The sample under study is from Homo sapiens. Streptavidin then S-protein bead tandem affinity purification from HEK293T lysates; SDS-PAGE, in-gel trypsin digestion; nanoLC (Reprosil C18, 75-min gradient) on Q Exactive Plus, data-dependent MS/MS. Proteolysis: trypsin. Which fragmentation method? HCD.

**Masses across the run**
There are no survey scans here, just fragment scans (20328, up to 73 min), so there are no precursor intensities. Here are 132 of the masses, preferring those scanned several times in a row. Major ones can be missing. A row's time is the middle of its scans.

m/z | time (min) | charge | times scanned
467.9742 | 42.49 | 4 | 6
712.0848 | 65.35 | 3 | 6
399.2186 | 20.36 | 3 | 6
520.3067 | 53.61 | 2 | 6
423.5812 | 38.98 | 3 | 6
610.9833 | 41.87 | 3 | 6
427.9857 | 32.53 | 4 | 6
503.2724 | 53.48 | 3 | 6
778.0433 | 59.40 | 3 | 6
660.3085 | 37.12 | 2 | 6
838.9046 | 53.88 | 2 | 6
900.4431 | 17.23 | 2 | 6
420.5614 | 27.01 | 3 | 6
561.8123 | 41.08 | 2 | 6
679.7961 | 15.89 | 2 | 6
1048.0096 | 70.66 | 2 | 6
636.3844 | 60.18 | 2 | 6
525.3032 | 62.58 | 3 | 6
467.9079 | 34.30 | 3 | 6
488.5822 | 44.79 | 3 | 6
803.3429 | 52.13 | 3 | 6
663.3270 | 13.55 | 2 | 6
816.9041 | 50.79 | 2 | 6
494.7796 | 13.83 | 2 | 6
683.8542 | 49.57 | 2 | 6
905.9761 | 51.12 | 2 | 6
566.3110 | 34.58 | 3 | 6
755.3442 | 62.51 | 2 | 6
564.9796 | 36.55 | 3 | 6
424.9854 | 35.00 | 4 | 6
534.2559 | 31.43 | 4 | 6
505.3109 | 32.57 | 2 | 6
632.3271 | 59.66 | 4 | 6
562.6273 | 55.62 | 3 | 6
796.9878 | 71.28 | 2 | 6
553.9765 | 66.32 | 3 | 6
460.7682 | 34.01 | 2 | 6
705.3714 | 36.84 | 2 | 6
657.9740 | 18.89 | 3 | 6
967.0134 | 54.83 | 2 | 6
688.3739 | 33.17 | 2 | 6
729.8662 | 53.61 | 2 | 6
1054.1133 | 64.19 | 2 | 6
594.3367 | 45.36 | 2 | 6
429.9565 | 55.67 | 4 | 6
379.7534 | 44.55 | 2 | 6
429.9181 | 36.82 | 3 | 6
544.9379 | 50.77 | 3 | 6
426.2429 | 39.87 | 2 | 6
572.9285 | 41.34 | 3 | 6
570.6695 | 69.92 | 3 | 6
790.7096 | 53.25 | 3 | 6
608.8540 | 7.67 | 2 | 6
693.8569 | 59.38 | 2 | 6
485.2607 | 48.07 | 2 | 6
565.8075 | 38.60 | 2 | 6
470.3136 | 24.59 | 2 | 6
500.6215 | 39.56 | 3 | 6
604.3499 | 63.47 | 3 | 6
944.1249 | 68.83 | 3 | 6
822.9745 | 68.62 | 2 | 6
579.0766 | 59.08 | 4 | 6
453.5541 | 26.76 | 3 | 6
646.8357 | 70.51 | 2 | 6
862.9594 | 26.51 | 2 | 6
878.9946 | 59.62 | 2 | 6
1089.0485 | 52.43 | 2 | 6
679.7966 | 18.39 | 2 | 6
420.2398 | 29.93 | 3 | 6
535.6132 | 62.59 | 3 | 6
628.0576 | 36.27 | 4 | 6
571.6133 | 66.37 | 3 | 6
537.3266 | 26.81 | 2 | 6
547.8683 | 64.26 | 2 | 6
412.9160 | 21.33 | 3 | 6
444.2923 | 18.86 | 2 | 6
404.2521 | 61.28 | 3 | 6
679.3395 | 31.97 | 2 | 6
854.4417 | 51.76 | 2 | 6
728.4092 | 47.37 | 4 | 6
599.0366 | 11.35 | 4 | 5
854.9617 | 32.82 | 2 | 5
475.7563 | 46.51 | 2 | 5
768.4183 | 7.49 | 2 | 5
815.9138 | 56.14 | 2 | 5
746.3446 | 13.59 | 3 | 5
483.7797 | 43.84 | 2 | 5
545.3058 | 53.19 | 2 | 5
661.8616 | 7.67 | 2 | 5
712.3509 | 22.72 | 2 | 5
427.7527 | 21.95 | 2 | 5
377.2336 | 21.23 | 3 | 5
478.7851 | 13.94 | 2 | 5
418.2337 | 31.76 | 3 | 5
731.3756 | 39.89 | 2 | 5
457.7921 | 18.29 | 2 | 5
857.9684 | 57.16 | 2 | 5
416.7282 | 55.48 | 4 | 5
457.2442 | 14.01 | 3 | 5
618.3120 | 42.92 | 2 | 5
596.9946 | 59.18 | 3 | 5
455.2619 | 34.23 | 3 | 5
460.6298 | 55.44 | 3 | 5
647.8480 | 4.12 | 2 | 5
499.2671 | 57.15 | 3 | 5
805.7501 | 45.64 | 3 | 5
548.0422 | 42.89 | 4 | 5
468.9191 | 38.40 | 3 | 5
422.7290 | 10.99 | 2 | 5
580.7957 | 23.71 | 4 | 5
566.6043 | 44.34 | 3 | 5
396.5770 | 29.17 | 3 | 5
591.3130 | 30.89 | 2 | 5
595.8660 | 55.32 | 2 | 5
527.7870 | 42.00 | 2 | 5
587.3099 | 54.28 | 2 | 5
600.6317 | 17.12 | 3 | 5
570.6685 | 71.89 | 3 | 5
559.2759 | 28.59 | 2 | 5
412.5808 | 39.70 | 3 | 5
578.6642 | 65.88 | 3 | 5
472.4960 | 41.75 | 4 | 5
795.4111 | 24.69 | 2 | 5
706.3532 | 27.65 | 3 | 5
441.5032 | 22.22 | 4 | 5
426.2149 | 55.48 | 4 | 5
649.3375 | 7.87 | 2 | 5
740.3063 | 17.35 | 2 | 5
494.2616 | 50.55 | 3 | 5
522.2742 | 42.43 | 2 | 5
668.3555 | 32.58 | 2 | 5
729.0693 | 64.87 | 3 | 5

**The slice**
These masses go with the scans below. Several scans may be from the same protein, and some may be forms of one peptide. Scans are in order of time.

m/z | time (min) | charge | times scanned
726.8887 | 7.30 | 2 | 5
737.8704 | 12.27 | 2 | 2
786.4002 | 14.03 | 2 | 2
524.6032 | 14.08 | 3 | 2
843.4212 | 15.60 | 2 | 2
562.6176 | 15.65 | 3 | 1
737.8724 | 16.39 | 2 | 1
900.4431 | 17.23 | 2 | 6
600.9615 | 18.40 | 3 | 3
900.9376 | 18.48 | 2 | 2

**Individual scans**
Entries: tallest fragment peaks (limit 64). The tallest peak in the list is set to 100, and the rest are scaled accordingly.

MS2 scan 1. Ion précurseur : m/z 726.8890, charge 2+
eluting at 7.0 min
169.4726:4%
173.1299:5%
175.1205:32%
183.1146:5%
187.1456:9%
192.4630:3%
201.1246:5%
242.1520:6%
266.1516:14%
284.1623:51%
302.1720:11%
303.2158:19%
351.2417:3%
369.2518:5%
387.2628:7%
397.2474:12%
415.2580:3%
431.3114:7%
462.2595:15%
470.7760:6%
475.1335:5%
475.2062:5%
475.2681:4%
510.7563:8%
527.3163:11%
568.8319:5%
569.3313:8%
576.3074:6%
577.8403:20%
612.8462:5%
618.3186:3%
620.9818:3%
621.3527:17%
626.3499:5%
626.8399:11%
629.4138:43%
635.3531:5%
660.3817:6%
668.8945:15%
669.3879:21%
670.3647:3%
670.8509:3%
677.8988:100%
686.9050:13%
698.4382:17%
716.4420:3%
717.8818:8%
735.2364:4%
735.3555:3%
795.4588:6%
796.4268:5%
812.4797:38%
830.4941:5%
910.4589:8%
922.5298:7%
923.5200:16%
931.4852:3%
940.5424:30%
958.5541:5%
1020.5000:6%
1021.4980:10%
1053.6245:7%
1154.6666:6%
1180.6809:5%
Best hit: LSTIQNS(ph)PTKKR (confidence 99%)
Ions assigned:
- prec-H3PO4 2+, 677.8988
- b3-H2O, 284.1623
- y5, 629.4138
- y7-H3PO4, 812.4797
- y1, 175.1205
- y8-H3PO4, 940.5424
- y10-H3PO4 2+, 577.8403
- y2, 303.2158
- y6-H3PO4, 698.4382
- y11-H3PO4 2+, 621.3527
- b4-H2O, 397.2474
- b3, 302.1720
- y9-H3PO4 2+, 527.3163
- y8-NH3, 1021.4980
- y8-H2O 2+, 510.7563
- prec-H2O 2+, 717.8818
- y7, 910.4589
- y3, 431.3114
- y9-H3PO4, 1053.6245
- a4, 387.2628
- y10-H3PO4, 1154.6666
- y8-H3PO4 2+, 470.7760
- internal IQ, 242.1520
- y8-H2O, 1020.5000
- y9 2+, 576.3074
- b2-H2O, 183.1146
- b2, 201.1246
- a2, 173.1299
- b11-H3PO4, 1180.6809
- y10-NH3 2+, 618.3186
- b4, 415.2580

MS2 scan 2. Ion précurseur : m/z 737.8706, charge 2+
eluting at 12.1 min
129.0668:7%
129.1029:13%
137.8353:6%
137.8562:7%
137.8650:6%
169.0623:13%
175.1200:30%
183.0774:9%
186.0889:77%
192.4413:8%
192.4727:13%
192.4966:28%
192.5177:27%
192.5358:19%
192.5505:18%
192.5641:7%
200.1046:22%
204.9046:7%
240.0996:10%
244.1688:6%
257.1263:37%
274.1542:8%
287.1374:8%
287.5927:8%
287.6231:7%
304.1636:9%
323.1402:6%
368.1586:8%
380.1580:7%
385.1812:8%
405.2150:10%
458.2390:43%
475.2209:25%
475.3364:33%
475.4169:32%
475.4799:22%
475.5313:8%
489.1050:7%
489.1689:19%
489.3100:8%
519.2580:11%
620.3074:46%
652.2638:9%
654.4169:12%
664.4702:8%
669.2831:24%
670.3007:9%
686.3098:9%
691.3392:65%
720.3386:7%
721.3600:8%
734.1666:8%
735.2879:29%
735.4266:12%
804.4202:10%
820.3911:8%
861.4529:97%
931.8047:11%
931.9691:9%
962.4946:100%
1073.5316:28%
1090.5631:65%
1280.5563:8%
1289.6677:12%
Best hit: GQAQQTGLATNTER (confidence 99%)
Ions assigned:
- y9, 962.4946
- y8, 861.4529
- b2, 186.0889
- y10, 1090.5631
- y6, 691.3392
- y5, 620.3074
- b3, 257.1263
- y1, 175.1200
- y10-NH3, 1073.5316
- internal QA, 200.1046
- b2-NH3, 169.0623
- y12, 1289.6677
- y4, 519.2580
- b3-NH3, 240.0996
- y3, 405.2150
- y7, 804.4202
- y2, 304.1636
- b4-NH3, 368.1586
- b4, 385.1812
- y2-NH3, 287.1374

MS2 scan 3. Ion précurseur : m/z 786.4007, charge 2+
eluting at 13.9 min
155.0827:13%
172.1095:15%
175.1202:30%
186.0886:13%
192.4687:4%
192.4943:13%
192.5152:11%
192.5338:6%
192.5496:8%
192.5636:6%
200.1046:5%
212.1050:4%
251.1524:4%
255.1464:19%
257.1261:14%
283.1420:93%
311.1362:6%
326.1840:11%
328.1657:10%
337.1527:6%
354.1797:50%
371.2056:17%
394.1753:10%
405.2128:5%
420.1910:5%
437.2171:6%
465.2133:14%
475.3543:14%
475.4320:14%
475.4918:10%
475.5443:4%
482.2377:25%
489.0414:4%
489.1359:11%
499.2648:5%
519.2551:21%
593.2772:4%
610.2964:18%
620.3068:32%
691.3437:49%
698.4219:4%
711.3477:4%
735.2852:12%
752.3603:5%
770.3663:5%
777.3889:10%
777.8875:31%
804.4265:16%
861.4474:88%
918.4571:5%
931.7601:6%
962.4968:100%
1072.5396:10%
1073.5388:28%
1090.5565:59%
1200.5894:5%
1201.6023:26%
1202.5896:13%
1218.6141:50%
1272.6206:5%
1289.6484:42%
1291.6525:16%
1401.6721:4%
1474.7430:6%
Against scan 2, this peptide measures about 97.06 Da heavier. Shared peaks include scan 2's y4, y5, y6, y7, y8, y9, y10 and y12. Shifted by that mass: scan 2's b2 to 283.1420 (b3 here), b3 to 354.1797 (b4 here), b4 to 482.2377 (b5 here).
Best hit: PGQAQQTGLATNTER (confidence 99%)
Ions assigned:
- y9, 962.4968
- b3, 283.1420
- y8, 861.4474
- y10, 1090.5565
- b4, 354.1797
- y11, 1218.6141
- y6, 691.3437
- y12, 1289.6484
- y5, 620.3068
- prec-NH3 2+, 777.8875
- y1, 175.1202
- y10-NH3, 1073.5388
- b5, 482.2377
- y4, 519.2551
- a3, 255.1464
- b6, 610.2964
- y7, 804.4265
- internal QA-CO, 172.1095
- internal QQ, 257.1261
- b5-NH3, 465.2133
- internal GQ, 186.0886
- b2, 155.0827
- a4, 326.1840
- y10-H2O, 1072.5396
- internal QAQ, 328.1657
- prec-H2O 2+, 777.3889
- b4-NH3, 337.1527
- y14, 1474.7430
- y3, 405.2128
- internal QA, 200.1046
- y12-NH3, 1272.6206
- b6-NH3, 593.2772
- b7, 711.3477

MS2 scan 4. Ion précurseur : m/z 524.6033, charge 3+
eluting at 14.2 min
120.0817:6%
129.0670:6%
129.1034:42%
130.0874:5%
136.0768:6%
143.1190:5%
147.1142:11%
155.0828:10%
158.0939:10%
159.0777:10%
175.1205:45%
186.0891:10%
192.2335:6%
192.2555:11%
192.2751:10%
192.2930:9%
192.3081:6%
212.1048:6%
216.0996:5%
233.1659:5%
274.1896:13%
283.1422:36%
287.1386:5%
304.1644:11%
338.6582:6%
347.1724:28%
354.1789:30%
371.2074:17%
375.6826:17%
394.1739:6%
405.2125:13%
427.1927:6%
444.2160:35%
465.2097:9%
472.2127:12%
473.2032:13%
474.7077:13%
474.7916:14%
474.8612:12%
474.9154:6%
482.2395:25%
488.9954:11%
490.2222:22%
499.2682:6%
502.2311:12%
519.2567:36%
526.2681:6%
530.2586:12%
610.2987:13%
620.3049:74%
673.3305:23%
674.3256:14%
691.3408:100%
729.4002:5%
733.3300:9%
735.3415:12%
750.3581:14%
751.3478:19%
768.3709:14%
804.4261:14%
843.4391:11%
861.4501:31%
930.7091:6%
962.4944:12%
The same neutral mass as scan 3, in a different charge state and at about the same time. Shared peaks include that scan's y1, y3, y4, y5, y6, y7, y8 and y9.
Best hit: PGQAQQTGLATNTER (confidence 99%)
Ions assigned:
- y6, 691.3408
- y5, 620.3049
- y1, 175.1205
- b3, 283.1422
- y4, 519.2567
- y8, 861.4501
- b4, 354.1789
- b5, 482.2395
- y6-H2O, 673.3305
- b8-NH3, 751.3478
- b8, 768.3709
- b8-H2O, 750.3581
- y7, 804.4261
- y3, 405.2125
- b6, 610.2987
- y9, 962.4944
- y4-NH3, 502.2311
- y2, 304.1644
- y8-H2O, 843.4391
- b2, 155.0828
- internal GQ, 186.0891
- y1-NH3, 158.0939
- internal TG, 159.0777
- b5-NH3, 465.2097
- y2-NH3, 287.1386
- internal TN, 216.0996

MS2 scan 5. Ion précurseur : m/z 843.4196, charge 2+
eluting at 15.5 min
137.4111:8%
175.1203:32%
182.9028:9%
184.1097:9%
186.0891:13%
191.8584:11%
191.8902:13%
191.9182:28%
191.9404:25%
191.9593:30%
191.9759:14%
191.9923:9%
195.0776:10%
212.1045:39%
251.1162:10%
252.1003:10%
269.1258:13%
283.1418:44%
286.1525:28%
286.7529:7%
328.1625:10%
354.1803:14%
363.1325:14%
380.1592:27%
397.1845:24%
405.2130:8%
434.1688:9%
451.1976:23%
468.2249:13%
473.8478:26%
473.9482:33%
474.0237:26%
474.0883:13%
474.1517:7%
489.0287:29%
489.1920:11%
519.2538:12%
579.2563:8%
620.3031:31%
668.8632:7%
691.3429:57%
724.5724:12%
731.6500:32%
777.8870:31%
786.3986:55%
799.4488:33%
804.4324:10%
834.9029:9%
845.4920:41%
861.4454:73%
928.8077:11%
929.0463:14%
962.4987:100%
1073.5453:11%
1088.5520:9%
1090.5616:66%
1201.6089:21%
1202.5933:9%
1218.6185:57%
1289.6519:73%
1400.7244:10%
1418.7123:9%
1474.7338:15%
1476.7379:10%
Against scan 4, the neutral mass is about 114.04 Da heavier. The peaks in common include scan 4's y1, y3, y4, y5, y6, y7, y8 and y9. Shifted by that mass: that scan's b2 to 269.1258 (b3 here), b3 to 397.1845 (b4 here), b4 to 468.2249 (b5 here).
Best hit: NPGQAQQTGLATNTER (confidence 99%)
Ions assigned:
- y9, 962.4987
- y12, 1289.6519
- y8, 861.4454
- y10, 1090.5616
- y6, 691.3429
- y11, 1218.6185
- y15 2+, 786.3986
- internal PGQ, 283.1418
- b2, 212.1045
- y1, 175.1203
- y15-NH3 2+, 777.8870
- y5, 620.3031
- y2-H2O, 286.1525
- b4-NH3, 380.1592
- b4, 397.1845
- b5-NH3, 451.1976
- y14, 1474.7338
- internal PGQA, 354.1803
- internal GQ, 186.0891
- b3, 269.1258
- b5, 468.2249
- y4, 519.2538
- b3-H2O, 251.1162
- y7, 804.4324
- b2-NH3, 195.0776
- b3-NH3, 252.1003
- internal QAQ, 328.1625
- a2, 184.1097
- prec-NH3 2+, 834.9029
- y3, 405.2130
- b6-NH3, 579.2563

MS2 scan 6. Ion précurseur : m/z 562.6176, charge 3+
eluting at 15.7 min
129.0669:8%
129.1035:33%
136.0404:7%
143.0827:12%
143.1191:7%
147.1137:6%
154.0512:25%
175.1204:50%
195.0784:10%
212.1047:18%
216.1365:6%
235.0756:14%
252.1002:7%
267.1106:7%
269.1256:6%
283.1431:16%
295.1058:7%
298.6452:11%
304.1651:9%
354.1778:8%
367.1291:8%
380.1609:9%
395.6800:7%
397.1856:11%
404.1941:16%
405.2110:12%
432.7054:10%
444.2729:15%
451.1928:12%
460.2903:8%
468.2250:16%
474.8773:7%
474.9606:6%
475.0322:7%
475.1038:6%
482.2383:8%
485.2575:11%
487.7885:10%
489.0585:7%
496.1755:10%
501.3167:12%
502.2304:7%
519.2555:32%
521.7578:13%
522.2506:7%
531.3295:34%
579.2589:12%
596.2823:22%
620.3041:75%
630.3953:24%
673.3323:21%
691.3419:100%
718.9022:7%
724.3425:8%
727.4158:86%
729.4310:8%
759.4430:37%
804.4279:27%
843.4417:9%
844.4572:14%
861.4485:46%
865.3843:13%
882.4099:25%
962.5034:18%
The same neutral mass as scan 5, in a different charge state and at about the same time. Shared peaks include scan 5's y1, y3, y4, y5, y6, y7, y8 and y9.
Best hit: NPGQAQQTGLATNTER (confidence 99%)
Ions assigned:
- y6, 691.3419
- y5, 620.3041
- y1, 175.1204
- y8, 861.4485
- y4, 519.2555
- y7, 804.4279
- b9, 882.4099
- b6, 596.2823
- y6-H2O, 673.3323
- b2, 212.1047
- y9, 962.5034
- b5, 468.2250
- internal PGQ, 283.1431
- b9-NH3, 865.3843
- b6-NH3, 579.2589
- b5-NH3, 451.1928
- y3, 405.2110
- b4, 397.1856
- b2-NH3, 195.0784
- b4-NH3, 380.1609
- y2, 304.1651
- y8-H2O, 843.4417
- internal PGQA, 354.1778
- internal PGQAQ, 482.2383
- b7, 724.3425
- y4-NH3, 502.2304
- b3-NH3, 252.1002
- b3, 269.1256

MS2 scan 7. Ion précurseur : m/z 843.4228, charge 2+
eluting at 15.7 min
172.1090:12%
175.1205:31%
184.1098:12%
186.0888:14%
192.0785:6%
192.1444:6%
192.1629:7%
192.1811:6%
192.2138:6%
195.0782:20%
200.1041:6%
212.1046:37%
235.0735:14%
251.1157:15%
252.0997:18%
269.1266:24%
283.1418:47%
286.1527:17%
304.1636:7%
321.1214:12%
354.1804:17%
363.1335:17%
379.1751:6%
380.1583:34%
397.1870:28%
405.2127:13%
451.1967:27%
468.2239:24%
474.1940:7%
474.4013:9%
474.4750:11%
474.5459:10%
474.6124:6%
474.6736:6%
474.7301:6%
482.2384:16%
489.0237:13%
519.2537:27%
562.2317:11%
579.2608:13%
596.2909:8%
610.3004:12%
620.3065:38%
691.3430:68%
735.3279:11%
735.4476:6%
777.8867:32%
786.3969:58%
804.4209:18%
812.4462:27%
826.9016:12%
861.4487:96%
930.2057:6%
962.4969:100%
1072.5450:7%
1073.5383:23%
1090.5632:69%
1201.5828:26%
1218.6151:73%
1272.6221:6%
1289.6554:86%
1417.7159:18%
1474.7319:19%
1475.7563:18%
The same neutral mass as scan 6, in a different charge state and at about the same time. Recurring here: scan 6's y2, y3, y4, y5, y6, y7, y8 and y9.
Best hit: NPGQAQQTGLATNTER (confidence 99%)
Ions assigned:
- y9, 962.4969
- y8, 861.4487
- y12, 1289.6554
- y11, 1218.6151
- y10, 1090.5632
- y6, 691.3430
- y15 2+, 786.3969
- internal PGQ, 283.1418
- y5, 620.3065
- b2, 212.1046
- b4-NH3, 380.1583
- y15-NH3 2+, 777.8867
- y1, 175.1205
- b4, 397.1870
- b5-NH3, 451.1967
- y4, 519.2537
- y11-NH3, 1201.5828
- b5, 468.2239
- b3, 269.1266
- y10-NH3, 1073.5383
- b2-NH3, 195.0782
- y14, 1474.7319
- y13, 1417.7159
- b3-NH3, 252.0997
- y7, 804.4209
- y2-H2O, 286.1527
- internal PGQA, 354.1804
- internal PGQAQ, 482.2384
- b3-H2O, 251.1157
- internal GQ, 186.0888
- y3, 405.2127
- b6-NH3, 579.2608
- internal PGQAQQ, 610.3004
- a2, 184.1098
- internal QA-CO, 172.1090
- y10-H2O, 1072.5450
- y2, 304.1636
- y12-NH3, 1272.6221
- internal QA, 200.1041
- b4-H2O, 379.1751

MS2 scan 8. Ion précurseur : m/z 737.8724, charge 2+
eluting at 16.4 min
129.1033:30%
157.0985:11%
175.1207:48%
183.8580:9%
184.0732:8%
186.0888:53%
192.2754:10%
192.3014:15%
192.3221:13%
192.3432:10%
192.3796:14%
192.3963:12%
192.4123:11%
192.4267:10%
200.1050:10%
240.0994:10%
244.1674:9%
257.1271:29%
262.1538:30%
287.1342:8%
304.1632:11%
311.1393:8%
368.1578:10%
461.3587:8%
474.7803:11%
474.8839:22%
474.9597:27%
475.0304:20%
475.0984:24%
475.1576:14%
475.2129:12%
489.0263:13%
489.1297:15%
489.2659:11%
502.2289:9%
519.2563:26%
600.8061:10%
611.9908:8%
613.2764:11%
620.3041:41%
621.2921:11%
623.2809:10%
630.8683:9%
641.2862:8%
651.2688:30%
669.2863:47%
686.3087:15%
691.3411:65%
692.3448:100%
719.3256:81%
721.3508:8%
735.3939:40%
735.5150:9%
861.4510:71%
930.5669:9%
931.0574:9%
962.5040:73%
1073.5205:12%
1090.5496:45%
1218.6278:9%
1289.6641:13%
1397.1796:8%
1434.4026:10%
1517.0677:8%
Same precursor as scan 2, but 4 min later. Recurring here: scan 2's y2, y4, y5, y6, y8, y9, y10 and y12.
Best hit: GQAQQTGLATNTER (confidence 99%)
Ions assigned:
- y9, 962.5040
- y8, 861.4510
- y6, 691.3411
- b2, 186.0888
- y1, 175.1207
- y10, 1090.5496
- y5, 620.3041
- b3, 257.1271
- y4, 519.2563
- y12, 1289.6641
- y10-NH3, 1073.5205
- y2, 304.1632
- y11-H2O 2+, 600.8061
- b3-NH3, 240.0994
- internal QA, 200.1050
- b4-NH3, 368.1578
- y4-NH3, 502.2289
- y11, 1218.6278
- y2-NH3, 287.1342

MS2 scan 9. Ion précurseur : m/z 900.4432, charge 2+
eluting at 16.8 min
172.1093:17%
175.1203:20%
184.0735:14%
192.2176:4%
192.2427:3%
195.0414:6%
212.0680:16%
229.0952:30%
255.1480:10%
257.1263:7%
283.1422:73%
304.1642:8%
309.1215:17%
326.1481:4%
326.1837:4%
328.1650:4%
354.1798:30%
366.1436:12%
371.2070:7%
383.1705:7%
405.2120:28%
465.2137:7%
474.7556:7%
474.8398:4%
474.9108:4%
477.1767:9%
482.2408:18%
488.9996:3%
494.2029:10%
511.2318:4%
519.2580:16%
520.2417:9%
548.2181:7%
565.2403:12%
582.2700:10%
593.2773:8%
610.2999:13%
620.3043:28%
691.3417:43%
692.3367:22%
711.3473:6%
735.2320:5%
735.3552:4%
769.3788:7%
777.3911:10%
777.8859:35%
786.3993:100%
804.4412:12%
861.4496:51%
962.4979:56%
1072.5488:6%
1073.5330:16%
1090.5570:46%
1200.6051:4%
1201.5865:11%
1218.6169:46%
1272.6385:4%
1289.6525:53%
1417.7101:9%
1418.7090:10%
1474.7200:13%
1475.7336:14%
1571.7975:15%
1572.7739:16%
Relative to scan 7, the neutral mass is about 114.04 Da heavier. Recurring here: that scan's y6, y8, y9, y10, y11, y12, y13 and y15 2+. Moved by the same mass: that scan's b2 to 326.1481 (b3 here), b3 to 383.1705 (b4 here), b4 to 511.2318 (b5 here), b5 to 582.2700 (b6 here).
Best hit: NNPGQAQQTGLATNTER (confidence 99%)
Ions assigned:
- y15 2+, 786.3993
- internal PGQ, 283.1422
- y9, 962.4979
- y12, 1289.6525
- y8, 861.4496
- y10, 1090.5570
- y11, 1218.6169
- y6, 691.3417
- y15-NH3 2+, 777.8859
- b2, 229.0952
- internal PGQA, 354.1798
- y5, 620.3043
- y3, 405.2120
- y1, 175.1203
- internal PGQAQ, 482.2408
- b3-NH3, 309.1215
- b2-NH3, 212.0680
- y10-NH3, 1073.5330
- y4, 519.2580
- y15, 1571.7975
- internal PGQAQQ, 610.2999
- b6-NH3, 565.2403
- b4-NH3, 366.1436
- y11-NH3, 1201.5865
- y13 13C, 1418.7090
- b6, 582.2700
- y15-H2O 2+, 777.3911
- b5-NH3, 494.2029
- y13, 1417.7101
- y2, 304.1642
- b4, 383.1705
- internal QQ, 257.1263
- y10-H2O, 1072.5488
- b5, 511.2318
- y12-NH3, 1272.6385
- b3, 326.1481
- internal QAQ, 328.1650
- y11-H2O, 1200.6051

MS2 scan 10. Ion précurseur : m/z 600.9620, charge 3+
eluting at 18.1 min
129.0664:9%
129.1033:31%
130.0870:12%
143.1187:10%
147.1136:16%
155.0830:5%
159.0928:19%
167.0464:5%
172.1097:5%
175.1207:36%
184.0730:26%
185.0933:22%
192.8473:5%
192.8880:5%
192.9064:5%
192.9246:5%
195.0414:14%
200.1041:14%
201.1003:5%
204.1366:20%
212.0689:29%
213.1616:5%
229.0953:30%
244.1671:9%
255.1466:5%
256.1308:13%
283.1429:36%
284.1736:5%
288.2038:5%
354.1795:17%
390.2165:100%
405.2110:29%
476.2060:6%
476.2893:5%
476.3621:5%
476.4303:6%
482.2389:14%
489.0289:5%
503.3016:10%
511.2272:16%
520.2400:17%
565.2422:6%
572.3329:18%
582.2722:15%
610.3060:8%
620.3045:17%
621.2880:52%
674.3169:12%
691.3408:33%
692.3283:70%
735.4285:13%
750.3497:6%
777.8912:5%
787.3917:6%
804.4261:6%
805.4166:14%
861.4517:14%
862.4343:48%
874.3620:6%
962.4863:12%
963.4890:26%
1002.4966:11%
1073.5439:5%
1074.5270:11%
Relative to scan 9, this peptide measures about 0.99 Da heavier. Recurring here: scan 9's b2, b5, b6, y1 and y3. Shifted by that mass: that scan's y4 to 520.2400, y5 to 621.2880, y6 to 692.3283, y8 to 862.4343, y9 to 963.4890.
Best hit: NNPGQAQQTGLATN(deam)TER (confidence 99%)
Ions assigned:
- y6, 692.3283
- y5, 621.2880
- y8, 862.4343
- y1, 175.1207
- internal PGQ, 283.1429
- b2, 229.0953
- b2-NH3, 212.0689
- y3, 405.2110
- y9, 963.4890
- internal PGQA, 354.1795
- y4, 520.2400
- b5, 511.2272
- b6, 582.2722
- y9 2+, 482.2389
- y7, 805.4166
- internal QA, 200.1041
- y6-H2O, 674.3169
- y10-NH3, 1074.5270
- y11 2+, 610.3060
- b6-NH3, 565.2422
- y7-H2O, 787.3917
- y10-H2O, 1073.5439
- internal QA-CO, 172.1097
- y15-H2O 2+, 777.8912
- internal PG, 155.0830
- a2, 201.1003

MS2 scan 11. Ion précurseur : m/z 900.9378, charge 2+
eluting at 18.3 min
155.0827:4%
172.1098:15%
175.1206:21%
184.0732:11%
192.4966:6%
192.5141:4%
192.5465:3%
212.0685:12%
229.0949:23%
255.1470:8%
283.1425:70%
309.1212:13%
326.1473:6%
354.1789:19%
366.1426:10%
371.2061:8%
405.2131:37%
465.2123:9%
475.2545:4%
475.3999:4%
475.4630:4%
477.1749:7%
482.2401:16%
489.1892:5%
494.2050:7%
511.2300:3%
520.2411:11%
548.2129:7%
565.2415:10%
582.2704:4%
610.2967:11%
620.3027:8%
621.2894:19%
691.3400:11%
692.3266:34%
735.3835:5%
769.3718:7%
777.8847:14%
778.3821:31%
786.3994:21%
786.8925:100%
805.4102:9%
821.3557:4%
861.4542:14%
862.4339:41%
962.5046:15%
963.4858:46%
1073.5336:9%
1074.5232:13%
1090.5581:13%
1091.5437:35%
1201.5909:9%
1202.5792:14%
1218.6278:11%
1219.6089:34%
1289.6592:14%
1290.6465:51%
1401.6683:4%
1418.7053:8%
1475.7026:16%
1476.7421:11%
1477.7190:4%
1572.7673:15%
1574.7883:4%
The same neutral mass as scan 10, at another charge and at about the same time. The peaks in common include scan 10's y4, y5, y6, y7, y8, y9, y9 2+ and y11 2+.
Best hit: NNPGQAQQTGLATN(deam)TER (confidence 99%)
Ions assigned:
- y15 2+, 786.8925
- internal PGQ, 283.1425
- y12, 1290.6465
- y9, 963.4858
- y8, 862.4339
- y3, 405.2131
- y10, 1091.5437
- y11, 1219.6089
- y6, 692.3266
- y15-NH3 2+, 778.3821
- b2, 229.0949
- y1, 175.1206
- internal PGQA, 354.1789
- y5, 621.2894
- y9 2+, 482.2401
- y14, 1475.7026
- y15, 1572.7673
- y15-H2O 2+, 777.8847
- y11-NH3, 1202.5792
- y10-NH3, 1074.5232
- b3-NH3, 309.1212
- b2-NH3, 212.0685
- y11 2+, 610.2967
- y4, 520.2411
- b4-NH3, 366.1426
- b6-NH3, 565.2415
- y7, 805.4102
- y11-H2O, 1201.5909
- y10-H2O, 1073.5336
- y13, 1418.7053
- b5-NH3, 494.2050
- b3, 326.1473
- b8-NH3, 821.3557
- internal PG, 155.0827
- y13-NH3, 1401.6683
- b6, 582.2704
- b5, 511.2300

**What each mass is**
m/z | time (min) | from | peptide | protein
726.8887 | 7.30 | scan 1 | LSTIQNS(ph)PTKKR | SLX4IP
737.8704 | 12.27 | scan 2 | GQAQQTGLATNTER | SLX4IP
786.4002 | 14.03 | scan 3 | PGQAQQTGLATNTER | SLX4IP
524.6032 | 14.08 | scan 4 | PGQAQQTGLATNTER | SLX4IP
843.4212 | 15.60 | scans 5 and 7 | NPGQAQQTGLATNTER | SLX4IP
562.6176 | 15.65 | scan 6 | NPGQAQQTGLATNTER | SLX4IP
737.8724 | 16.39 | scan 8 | GQAQQTGLATNTER | SLX4IP
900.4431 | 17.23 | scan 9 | NNPGQAQQTGLATNTER | SLX4IP
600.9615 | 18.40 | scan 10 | NNPGQAQQTGLATN(deam)TER | SLX4IP
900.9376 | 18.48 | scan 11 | NNPGQAQQTGLATN(deam)TER | SLX4IP

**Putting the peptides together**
- Scans 1, 2, 3, 4, 5, 6, 7, 8, 9, 10 and 11: 5 peptides of Protein SLX4IP (SLX4IP, Q5VYV7). These scans cover residues 373-401 of its 408 residues.